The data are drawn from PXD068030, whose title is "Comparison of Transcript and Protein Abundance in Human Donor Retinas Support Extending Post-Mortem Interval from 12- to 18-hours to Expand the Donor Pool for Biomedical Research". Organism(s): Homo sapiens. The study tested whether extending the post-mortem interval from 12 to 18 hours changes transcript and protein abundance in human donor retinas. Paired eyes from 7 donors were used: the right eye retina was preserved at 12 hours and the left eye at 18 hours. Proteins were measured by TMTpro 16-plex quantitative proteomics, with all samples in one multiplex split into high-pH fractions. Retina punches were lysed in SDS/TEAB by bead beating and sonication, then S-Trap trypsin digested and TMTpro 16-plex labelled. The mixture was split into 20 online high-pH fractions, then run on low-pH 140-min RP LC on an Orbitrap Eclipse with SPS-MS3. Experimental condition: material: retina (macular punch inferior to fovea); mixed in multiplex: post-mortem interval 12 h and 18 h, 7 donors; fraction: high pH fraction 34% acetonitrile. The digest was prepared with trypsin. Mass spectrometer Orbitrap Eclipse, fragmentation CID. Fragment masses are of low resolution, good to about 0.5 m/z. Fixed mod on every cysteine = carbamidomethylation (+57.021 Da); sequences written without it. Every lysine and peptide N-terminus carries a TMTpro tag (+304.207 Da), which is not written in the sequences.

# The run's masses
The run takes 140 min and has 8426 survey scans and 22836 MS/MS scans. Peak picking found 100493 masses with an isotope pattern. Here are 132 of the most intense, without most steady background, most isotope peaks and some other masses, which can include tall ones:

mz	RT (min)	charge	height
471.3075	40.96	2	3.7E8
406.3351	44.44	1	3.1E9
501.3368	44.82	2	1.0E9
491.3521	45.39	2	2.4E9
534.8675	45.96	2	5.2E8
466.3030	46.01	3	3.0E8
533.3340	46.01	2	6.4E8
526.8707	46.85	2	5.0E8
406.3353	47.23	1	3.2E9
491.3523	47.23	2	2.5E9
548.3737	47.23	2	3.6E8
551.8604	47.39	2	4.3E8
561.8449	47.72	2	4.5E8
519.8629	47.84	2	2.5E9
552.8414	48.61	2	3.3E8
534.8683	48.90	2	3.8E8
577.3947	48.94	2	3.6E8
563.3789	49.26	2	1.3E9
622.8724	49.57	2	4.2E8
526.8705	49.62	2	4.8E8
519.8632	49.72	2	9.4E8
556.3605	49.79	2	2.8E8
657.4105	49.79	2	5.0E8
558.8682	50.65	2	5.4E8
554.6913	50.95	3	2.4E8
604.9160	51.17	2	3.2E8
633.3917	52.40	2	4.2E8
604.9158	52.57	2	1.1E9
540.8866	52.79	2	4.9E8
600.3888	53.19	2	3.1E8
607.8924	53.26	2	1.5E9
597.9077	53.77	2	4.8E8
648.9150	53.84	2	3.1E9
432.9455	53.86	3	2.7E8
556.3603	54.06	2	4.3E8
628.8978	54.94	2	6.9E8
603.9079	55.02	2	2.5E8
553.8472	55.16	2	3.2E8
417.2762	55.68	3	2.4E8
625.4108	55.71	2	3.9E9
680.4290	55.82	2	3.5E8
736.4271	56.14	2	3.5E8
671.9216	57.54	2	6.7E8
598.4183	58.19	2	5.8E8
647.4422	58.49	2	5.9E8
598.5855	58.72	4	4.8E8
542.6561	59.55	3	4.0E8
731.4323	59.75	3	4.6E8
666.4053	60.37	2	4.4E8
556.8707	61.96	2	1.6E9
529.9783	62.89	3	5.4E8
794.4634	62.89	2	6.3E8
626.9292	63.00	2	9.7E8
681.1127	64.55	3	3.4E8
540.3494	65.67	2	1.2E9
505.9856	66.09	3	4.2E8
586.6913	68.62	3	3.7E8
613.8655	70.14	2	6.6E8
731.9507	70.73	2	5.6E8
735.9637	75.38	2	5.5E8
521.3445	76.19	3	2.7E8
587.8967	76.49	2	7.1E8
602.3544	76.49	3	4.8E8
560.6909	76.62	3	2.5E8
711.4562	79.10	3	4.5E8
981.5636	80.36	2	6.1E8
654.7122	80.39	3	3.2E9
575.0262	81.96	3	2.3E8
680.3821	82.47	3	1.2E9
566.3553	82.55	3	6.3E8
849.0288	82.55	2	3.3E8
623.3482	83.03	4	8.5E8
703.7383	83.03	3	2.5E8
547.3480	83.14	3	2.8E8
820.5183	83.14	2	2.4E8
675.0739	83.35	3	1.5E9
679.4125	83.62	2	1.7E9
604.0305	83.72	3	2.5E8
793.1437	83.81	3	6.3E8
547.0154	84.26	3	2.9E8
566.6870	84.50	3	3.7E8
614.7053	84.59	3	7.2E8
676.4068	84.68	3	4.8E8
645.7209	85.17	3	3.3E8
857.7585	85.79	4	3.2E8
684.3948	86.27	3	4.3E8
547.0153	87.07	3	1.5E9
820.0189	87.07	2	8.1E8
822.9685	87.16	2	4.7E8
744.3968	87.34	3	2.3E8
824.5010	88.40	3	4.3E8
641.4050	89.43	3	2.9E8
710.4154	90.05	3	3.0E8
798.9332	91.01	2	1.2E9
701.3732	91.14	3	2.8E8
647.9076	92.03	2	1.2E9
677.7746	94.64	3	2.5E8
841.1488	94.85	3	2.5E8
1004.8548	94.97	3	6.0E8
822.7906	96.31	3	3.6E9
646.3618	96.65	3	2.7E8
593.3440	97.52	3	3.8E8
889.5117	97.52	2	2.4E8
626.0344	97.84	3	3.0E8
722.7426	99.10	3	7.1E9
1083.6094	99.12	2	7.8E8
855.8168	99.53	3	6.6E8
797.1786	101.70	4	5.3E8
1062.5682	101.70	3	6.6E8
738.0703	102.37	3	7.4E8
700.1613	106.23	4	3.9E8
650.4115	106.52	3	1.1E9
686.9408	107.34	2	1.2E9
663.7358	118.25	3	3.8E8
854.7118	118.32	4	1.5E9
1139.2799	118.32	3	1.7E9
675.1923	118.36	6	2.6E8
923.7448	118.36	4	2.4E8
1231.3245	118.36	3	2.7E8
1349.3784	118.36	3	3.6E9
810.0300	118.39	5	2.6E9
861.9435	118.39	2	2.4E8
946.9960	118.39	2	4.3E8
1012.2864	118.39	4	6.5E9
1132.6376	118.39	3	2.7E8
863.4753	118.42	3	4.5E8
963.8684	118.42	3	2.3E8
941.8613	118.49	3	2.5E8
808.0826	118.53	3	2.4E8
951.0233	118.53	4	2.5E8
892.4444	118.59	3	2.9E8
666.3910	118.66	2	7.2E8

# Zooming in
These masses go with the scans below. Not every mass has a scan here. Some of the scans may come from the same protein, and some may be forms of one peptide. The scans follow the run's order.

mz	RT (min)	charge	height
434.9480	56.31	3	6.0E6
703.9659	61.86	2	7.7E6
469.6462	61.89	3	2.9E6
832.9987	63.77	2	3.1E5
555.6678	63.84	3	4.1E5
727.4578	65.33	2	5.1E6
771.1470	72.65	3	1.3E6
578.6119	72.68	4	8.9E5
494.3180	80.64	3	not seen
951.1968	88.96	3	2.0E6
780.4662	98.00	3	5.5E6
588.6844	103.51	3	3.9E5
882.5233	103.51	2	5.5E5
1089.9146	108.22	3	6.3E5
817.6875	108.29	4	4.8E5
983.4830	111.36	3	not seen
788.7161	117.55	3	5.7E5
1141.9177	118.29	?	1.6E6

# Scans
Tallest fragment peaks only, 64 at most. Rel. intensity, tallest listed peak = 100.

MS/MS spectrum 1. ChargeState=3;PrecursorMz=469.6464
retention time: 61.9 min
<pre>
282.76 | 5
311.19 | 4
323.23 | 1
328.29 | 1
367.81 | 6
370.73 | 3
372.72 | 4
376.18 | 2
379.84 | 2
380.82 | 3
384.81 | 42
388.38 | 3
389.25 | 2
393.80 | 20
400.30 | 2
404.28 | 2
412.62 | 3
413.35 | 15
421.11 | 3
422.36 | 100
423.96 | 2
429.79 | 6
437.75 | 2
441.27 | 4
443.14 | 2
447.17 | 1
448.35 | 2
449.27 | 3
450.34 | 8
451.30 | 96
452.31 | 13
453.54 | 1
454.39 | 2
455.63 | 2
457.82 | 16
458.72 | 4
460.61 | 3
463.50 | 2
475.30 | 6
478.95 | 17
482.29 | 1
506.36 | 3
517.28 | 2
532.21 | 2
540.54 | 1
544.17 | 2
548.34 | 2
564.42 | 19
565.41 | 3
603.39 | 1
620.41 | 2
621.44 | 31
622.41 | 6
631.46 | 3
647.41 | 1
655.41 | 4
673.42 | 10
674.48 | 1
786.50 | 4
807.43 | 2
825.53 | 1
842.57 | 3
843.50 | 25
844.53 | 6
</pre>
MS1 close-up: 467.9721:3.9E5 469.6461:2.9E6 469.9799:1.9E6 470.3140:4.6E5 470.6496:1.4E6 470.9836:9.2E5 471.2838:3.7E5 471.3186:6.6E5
Marked peaks: y1 at 451.30 | y2 at 564.42 | y3 at 621.44 | y3^2 at 311.19 | y4^2 at 367.81 | b1 at 376.18 | b2 at 475.30 | b4 at 673.42 | b5 at 786.50 | b5^2 at 393.80 | b6 at 843.50 | b6^2 at 422.36 | b7^2 at 478.95 | y6-H2O^2 at 457.82 | b4-H2O at 655.41 | b5-H2O^2 at 384.81 | b6-H2O^2 at 413.35 | y1 isotope at 452.31 | y2 isotope at 565.41 | y3 isotope at 622.41 | b4 isotope at 674.48 | b6 isotope at 844.53
Possible peptides:
  AVPTLGLK	0.99

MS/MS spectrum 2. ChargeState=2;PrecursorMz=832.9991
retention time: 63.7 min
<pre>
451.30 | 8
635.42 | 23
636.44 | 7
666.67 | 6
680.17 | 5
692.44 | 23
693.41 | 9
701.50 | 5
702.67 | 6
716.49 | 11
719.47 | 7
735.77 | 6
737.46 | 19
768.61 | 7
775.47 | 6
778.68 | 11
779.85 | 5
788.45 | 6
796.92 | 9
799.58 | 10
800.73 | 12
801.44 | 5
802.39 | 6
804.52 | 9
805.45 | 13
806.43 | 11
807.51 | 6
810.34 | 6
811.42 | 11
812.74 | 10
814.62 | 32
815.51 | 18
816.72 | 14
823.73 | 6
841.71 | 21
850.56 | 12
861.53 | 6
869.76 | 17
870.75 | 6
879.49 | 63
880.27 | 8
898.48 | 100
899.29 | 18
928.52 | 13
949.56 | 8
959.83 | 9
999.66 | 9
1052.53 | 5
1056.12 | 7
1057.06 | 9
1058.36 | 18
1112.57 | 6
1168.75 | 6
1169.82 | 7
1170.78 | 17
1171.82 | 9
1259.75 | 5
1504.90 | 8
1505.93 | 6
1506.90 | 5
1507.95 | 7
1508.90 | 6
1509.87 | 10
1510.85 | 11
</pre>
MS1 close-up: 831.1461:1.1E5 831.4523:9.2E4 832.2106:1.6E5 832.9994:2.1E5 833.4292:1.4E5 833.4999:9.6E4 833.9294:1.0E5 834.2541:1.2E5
Marked peaks: y1 at 451.30 | y4 at 737.46 | y5 at 850.56 | y6 at 949.56 | y7 at 1112.57 | y8 at 1259.75 | b3 at 716.49 | b4 at 815.51 | b5 at 928.52 | y4-H2O at 719.47
Possible peptides:
  TFYVIGTQK	0.90

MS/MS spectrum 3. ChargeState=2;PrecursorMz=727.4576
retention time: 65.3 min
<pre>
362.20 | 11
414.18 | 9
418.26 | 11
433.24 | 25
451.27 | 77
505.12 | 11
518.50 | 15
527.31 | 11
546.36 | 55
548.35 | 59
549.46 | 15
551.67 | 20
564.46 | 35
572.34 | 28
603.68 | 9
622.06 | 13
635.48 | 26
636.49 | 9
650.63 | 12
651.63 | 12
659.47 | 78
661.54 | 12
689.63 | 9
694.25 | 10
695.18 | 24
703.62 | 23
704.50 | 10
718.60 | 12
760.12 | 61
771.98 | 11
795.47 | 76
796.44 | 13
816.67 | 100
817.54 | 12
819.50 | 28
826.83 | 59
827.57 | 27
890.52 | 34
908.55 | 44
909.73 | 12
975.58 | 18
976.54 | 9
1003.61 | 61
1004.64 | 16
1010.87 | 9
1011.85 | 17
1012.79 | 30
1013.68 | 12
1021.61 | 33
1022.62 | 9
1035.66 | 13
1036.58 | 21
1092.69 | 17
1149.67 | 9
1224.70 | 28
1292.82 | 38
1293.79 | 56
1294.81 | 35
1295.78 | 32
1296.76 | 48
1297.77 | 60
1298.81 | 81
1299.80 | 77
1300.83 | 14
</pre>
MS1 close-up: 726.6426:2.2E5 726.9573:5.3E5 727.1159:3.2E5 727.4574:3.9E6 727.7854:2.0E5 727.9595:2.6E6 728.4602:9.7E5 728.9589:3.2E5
Marked peaks: y1 at 451.27 | y2 at 564.46 | y3 at 635.48 | y4 at 795.47 | y5 at 908.55 | y6 at 1021.61 | y7 at 1092.69 | b1 at 362.20 | b2 at 433.24 | b3 at 546.36 | b4 at 659.47 | b5 at 819.50 | b6 at 890.52 | b7 at 1003.61 | a3 at 518.50 | a7 at 975.58 | precursor-H2O^2 at 718.60 | y3 isotope at 636.49 | y4 isotope at 796.44 | y5 isotope at 909.73 | y6 isotope at 1022.62
Possible peptides:
  GALICALK	0.99

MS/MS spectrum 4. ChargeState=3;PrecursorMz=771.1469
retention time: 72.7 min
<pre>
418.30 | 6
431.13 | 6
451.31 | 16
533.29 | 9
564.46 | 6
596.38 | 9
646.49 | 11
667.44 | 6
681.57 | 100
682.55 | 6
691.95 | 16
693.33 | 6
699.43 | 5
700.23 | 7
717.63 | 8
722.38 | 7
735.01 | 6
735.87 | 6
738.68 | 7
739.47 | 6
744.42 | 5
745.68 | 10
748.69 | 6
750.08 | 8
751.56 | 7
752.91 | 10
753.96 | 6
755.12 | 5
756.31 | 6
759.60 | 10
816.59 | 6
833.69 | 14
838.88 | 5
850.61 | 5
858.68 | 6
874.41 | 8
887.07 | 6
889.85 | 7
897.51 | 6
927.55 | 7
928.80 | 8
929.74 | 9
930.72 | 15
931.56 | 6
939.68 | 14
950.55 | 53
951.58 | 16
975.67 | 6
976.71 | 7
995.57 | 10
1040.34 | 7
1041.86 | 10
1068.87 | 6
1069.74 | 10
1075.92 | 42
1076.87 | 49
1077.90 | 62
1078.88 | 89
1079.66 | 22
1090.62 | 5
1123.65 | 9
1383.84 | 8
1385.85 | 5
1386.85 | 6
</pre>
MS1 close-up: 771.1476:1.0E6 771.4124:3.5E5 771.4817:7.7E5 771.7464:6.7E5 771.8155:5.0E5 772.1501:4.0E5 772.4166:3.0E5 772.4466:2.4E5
Marked peaks: y1 at 451.31 | y2 at 564.46 | y5 at 950.55 | y6^2 at 691.95 | y7^2 at 748.69 | y9^2 at 833.69 | y11^2 at 939.68 | b2 at 533.29 | b3 at 646.49 | b4 at 759.60 | b5 at 816.59 | b6 at 929.74 | b7^2 at 681.57 | b10^2 at 874.41 | y5 isotope at 951.58
Possible peptides:
  EVLLGLKPCEIK	0.99

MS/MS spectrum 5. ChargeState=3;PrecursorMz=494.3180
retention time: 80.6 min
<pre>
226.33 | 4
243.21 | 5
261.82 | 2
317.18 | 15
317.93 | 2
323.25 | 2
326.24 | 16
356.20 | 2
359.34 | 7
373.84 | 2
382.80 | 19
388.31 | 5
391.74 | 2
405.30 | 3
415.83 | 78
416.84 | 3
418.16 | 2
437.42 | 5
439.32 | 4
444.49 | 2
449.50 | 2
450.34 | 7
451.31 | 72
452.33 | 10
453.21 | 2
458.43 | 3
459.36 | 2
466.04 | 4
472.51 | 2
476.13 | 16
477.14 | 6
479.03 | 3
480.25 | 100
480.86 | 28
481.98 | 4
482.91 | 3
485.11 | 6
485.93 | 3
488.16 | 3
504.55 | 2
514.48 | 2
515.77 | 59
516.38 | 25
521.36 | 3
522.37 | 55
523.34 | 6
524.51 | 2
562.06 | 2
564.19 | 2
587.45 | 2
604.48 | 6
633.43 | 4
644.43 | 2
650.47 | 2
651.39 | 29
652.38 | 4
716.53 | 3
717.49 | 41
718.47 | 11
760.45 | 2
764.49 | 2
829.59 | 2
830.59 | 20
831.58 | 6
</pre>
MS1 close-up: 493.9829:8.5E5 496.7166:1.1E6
Marked peaks: y1 at 451.31 | y2 at 522.37 | y3 at 651.39 | y3^2 at 326.24 | y4 at 764.49 | y4^2 at 382.80 | y5^2 at 439.32 | b2 at 604.48 | b3 at 717.49 | b4 at 830.59 | b4^2 at 415.83 | b5^2 at 480.25 | b6^2 at 515.77 | y3-H2O at 633.43 | y1 isotope at 452.33 | y3 isotope at 652.38 | b3 isotope at 718.47 | b4 isotope at 831.58
Possible peptides:
  LWIIEAK	0.99

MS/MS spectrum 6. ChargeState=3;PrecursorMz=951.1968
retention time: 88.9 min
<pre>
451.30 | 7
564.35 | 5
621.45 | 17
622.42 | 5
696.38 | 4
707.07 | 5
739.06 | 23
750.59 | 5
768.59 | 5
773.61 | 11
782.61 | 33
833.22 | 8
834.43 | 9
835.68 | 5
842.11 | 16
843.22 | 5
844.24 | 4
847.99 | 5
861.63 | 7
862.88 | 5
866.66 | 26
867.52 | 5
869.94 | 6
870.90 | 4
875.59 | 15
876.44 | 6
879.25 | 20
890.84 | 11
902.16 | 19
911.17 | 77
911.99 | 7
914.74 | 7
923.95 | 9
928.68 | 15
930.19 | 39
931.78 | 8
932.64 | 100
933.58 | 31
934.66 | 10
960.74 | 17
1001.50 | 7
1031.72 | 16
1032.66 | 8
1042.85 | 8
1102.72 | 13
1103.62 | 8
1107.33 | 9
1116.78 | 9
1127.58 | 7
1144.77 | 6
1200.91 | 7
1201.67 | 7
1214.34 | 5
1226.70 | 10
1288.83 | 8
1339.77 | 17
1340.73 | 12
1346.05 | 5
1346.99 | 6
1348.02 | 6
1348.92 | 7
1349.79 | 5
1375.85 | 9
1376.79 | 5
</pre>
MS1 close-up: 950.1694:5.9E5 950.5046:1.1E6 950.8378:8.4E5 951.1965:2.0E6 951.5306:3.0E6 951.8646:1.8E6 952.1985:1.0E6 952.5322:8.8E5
Compared with scan 1, this peptide measures about 1444.65 Da heavier. Recurring here: scan 1's y1, y2 and y3. Moved by the same mass, divided by the ion's charge: that scan's b6^2 to 1144.77 (b18^2 here).
Marked peaks: y1 at 451.30 | y2 at 564.35 | y3 at 621.45 | y5 at 835.68 | y6 at 932.64 | y7 at 1031.72 | y8 at 1102.72 | y9 at 1288.83 | y10 at 1375.85 | y19^2 at 1200.91 | b3 at 696.38 | b7 at 1127.58 | b8 at 1226.70 | b9 at 1339.77 | b10^2 at 739.06 | b11^2 at 782.61 | b12^2 at 875.59 | b13^2 at 911.17 | b14^2 at 960.74 | b18^2 at 1144.77 | b11-H2O^2 at 773.61 | b12-H2O^2 at 866.66 | b13-H2O^2 at 902.16 | b17-H2O^2 at 1107.33 | y3 isotope at 622.42 | y6 isotope at 933.58 | y7 isotope at 1032.66 | y8 isotope at 1103.62 | b9 isotope at 1340.73 | y10 isotope at 1376.79
Possible peptides:
  M[Oxidation]MITSQDVLHSWAVPTLGLK	0.60
  MM[Oxidation]ITSQDVLHSWAVPTLGLK	0.35
Positional isomers that this scan does not fully resolve.

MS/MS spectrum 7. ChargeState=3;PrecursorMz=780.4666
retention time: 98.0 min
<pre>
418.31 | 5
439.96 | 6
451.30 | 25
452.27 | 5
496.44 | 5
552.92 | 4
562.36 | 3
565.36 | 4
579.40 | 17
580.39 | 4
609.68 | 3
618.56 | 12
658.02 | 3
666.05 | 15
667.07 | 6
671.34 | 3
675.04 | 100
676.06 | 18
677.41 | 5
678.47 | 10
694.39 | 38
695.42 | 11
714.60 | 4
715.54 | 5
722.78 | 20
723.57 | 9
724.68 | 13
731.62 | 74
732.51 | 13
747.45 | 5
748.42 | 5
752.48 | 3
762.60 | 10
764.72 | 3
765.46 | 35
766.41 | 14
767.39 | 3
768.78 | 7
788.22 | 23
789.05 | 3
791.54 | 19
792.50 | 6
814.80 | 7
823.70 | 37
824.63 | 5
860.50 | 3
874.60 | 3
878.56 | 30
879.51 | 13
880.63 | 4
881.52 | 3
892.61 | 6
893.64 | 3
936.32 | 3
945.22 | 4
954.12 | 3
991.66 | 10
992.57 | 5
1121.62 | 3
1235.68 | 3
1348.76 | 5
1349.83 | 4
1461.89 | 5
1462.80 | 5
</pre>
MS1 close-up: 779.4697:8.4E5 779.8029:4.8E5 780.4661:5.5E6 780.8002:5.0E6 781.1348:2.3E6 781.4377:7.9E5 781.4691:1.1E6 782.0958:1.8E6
Marked peaks: y1 at 451.30 | y2 at 579.40 | y3 at 694.39 | y4 at 765.46 | y5 at 878.56 | y5^2 at 439.96 | y6 at 991.66 | y6^2 at 496.44 | y10^2 at 724.68 | b1 at 418.31 | b2 at 565.36 | b3 at 678.47 | b4 at 791.54 | b5 at 892.61 | b7 at 1121.62 | b8 at 1235.68 | b8^2 at 618.56 | b9 at 1348.76 | b9^2 at 675.04 | b10 at 1461.89 | b10^2 at 731.62 | b11^2 at 788.22 | b12^2 at 823.70 | b14^2 at 945.22 | y2-NH3 at 562.36 | y3-NH3 at 677.41 | y4-H2O at 747.45 | y5-H2O at 860.50 | b5-H2O at 874.60 | b9-H2O^2 at 666.05 | y1 isotope at 452.27 | y2 isotope at 580.39 | y3 isotope at 695.42 | y4 isotope at 766.41 | b4 isotope at 792.50 | y5 isotope at 879.51 | b5 isotope at 893.64 | y6 isotope at 992.57 | b9 isotope at 1349.83 | b10 isotope at 1462.80
Possible peptides:
  IFLLTN[Deamidated]NNLLLADQK	0.55
  IFLLTNN[Deamidated]NLLLADQK	0.40
  IFLLTNNN[Deamidated]LLLADQK	0.05
Positional isomers that this scan does not fully resolve.

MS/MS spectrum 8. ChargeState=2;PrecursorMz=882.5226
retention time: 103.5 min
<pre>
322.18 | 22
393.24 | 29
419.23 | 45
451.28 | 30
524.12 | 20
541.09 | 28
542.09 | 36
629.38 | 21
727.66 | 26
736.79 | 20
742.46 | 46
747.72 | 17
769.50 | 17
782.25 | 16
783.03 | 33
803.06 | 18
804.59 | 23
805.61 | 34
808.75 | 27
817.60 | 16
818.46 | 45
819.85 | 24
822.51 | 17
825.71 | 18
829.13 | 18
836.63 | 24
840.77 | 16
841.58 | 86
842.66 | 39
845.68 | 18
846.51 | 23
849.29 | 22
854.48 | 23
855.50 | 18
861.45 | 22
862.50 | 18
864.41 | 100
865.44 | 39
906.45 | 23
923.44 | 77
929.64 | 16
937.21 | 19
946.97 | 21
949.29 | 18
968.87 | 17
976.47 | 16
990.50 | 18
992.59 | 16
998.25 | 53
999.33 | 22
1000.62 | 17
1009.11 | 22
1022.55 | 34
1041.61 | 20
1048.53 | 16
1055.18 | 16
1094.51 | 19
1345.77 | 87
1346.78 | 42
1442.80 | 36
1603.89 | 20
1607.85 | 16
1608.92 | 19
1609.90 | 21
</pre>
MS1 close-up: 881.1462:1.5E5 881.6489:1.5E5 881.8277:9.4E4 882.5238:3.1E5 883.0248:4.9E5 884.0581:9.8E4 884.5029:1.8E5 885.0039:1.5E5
Marked peaks: y2 at 322.18 | y7 at 923.44 | y8 at 1022.55 | y11 at 1345.77 | b1 at 419.23 | b3 at 629.38 | b4 at 742.46 | b5 at 841.58 | b10 at 1442.80 | y7-NH3 at 906.45 | b5 isotope at 842.66 | y11 isotope at 1346.78
Possible peptides:
  NPLLVPLLYDFR	0.90

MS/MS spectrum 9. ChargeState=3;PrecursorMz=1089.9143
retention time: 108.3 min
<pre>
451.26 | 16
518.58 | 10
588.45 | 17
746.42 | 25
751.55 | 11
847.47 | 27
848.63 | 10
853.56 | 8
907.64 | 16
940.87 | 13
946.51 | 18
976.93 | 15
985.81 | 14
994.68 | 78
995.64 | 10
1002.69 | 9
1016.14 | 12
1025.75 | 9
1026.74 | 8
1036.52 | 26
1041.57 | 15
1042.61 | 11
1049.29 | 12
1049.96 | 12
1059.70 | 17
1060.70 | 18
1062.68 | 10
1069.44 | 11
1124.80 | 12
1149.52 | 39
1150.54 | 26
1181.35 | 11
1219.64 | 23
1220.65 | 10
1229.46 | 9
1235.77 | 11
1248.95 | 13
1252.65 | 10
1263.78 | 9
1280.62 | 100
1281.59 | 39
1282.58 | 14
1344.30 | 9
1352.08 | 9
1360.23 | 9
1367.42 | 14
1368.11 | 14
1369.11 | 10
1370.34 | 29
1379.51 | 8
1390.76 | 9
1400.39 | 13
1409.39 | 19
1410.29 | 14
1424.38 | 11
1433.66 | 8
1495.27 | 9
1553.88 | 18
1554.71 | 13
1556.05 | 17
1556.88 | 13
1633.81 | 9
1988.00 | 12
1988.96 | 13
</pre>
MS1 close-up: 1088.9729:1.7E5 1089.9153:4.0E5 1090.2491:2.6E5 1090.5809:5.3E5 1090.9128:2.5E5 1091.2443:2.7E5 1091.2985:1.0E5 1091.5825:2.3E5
Marked peaks: y1 at 451.26 | y2 at 588.45 | y4 at 746.42 | y5 at 847.47 | y6 at 946.51 | y7 at 1059.70 | y8 at 1219.64 | y10 at 1433.66 | y12 at 1633.81 | y16 at 1988.00 | y16^2 at 994.68 | y19^2 at 1181.35 | y22^2 at 1368.11 | b6 at 1036.52 | b7 at 1149.52 | b8 at 1280.62 | b13^2 at 853.56 | b23^2 at 1409.39 | y7-H2O at 1041.57 | b16-H2O^2 at 1016.14 | b23-H2O^2 at 1400.39 | a8 or b20-H2O^2 at 1252.65 | y5 isotope at 848.63 | b7 isotope at 1150.54 | y8 isotope at 1220.65 | b8 isotope at 1281.59 | y16 isotope at 1988.96
Possible peptides:
  DITCLELMPGSLAETICLVTGTHK	0.99

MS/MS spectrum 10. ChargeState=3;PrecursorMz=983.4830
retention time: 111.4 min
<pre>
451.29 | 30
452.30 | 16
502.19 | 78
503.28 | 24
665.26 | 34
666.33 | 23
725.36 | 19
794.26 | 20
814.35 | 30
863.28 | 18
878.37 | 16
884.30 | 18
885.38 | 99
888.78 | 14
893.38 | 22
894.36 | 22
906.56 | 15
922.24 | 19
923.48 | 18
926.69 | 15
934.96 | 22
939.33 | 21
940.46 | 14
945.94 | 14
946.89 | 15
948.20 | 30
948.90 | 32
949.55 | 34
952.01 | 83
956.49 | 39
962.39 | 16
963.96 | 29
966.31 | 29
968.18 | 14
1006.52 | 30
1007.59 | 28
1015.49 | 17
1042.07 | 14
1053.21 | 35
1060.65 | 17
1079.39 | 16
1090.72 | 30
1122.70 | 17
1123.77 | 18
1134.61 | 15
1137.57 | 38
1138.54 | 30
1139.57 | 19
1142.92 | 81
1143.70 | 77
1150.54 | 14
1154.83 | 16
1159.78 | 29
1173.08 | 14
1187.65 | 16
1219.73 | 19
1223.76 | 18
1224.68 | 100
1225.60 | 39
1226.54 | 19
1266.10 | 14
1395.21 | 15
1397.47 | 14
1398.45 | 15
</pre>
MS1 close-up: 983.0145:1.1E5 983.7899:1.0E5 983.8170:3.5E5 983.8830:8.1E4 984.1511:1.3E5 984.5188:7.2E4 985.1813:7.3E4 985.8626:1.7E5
Marked peaks: y4 at 502.19 | y5 at 665.26 | y6 at 794.26 | y7 at 922.24 | y8 at 1053.21 | y13^2 at 814.35 | y15^2 at 906.56 | b3 at 725.36 | b5 at 893.38 | b6 at 1006.52 | b7 at 1137.57 | b14^2 at 948.90 | b17^2 at 1142.92 | y4 isotope at 503.28 | b7 isotope at 1138.54
Possible peptides:
  FLCPAIMSPSLFNLMQEYPDDR	0.99

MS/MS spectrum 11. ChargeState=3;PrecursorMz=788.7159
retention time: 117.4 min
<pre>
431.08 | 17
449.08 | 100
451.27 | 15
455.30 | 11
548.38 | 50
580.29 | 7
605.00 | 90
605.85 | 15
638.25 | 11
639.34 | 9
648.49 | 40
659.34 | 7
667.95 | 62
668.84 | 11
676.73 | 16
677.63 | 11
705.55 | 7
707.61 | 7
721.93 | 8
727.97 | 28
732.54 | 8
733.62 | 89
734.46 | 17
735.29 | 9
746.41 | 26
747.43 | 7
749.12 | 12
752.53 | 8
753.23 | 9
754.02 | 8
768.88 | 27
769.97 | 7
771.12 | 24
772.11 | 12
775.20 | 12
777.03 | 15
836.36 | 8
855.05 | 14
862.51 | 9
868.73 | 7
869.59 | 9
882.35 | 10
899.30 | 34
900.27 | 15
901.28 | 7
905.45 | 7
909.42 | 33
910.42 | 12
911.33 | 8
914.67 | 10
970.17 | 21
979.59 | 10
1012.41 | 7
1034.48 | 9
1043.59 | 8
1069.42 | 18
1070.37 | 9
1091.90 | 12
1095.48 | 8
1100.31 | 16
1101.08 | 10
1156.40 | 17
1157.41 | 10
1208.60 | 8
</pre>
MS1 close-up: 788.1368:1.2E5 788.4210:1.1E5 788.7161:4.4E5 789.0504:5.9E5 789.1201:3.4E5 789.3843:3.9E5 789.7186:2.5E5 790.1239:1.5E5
Marked peaks: y5 at 638.25 | y7 at 899.30 | y8 at 1012.41 | y9 at 1069.42 | y10 at 1156.40 | b4 at 746.41 | b5 at 909.42 | b6 at 1095.48 | b6^2 at 548.38 | b7 at 1208.60 | b7^2 at 605.00 | b8^2 at 648.49 | b9^2 at 676.73 | b10^2 at 733.62 | b13^2 at 914.67 | b16^2 at 1100.31 | b9-H2O^2 at 667.95 | b12-H2O^2 at 855.05 | b13-H2O^2 at 905.45 | b14-H2O^2 at 970.17 | b4 isotope at 747.43 | y7 isotope at 900.27 | b5 isotope at 910.42 | y9 isotope at 1070.37 | y10 isotope at 1157.41
Possible peptides:
  CPALYWLSGLTCTEQNF	0.99

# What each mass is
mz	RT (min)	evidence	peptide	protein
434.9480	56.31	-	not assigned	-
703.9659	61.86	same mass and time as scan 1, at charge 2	AVPTLGLK	MT-CO2
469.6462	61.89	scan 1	AVPTLGLK	MT-CO2
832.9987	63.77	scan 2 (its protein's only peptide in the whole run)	TFYVIGTQK	FRMD3 (rests on one peptide)
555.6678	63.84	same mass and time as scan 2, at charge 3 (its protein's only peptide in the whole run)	TFYVIGTQK	FRMD3 (rests on one peptide)
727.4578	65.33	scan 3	GALICALK	ESD
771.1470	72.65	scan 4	EVLLGLKPCEIK	ARHGEF12
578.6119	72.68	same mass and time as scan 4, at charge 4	EVLLGLKPCEIK	ARHGEF12
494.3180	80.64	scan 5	LWIIEAK	RASAL2
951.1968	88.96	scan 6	M[Oxidation]MITSQDVLHSWAVPTLGLK (site uncertain)	MT-CO2
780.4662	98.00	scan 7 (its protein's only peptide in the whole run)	IFLLTN[Deamidated]NNLLLADQK (site uncertain)	MYO1B (rests on one peptide)
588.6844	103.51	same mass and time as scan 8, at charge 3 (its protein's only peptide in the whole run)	NPLLVPLLYDFR	SETDB1 (rests on one peptide)
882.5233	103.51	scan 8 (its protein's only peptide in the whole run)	NPLLVPLLYDFR	SETDB1 (rests on one peptide)
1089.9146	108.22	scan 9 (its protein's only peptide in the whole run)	DITCLELMPGSLAETICLVTGTHK	FAM234B (rests on one peptide)
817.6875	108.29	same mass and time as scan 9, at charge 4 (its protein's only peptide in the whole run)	DITCLELMPGSLAETICLVTGTHK	FAM234B (rests on one peptide)
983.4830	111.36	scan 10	FLCPAIMSPSLFNLMQEYPDDR	RASAL2
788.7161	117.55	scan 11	CPALYWLSGLTCTEQNF	ESD
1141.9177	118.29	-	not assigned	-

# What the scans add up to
- Scans 1 and 6: 2 peptides of Cytochrome c oxidase subunit 2 (MT-CO2, P00403). These scans cover residues 152-171 of its 227 residues.
- Scans 3 and 11: 2 peptides of S-formylglutathione hydrolase (ESD, P10768). These scans cover residues 45-61 and 154-161 of its 282 residues.
- Scans 5 and 10: 2 peptides of Ras GTPase-activating protein nGAP (RASAL2, Q9UJF2). These scans cover residues 173-179 and 481-502 of its 1139 residues.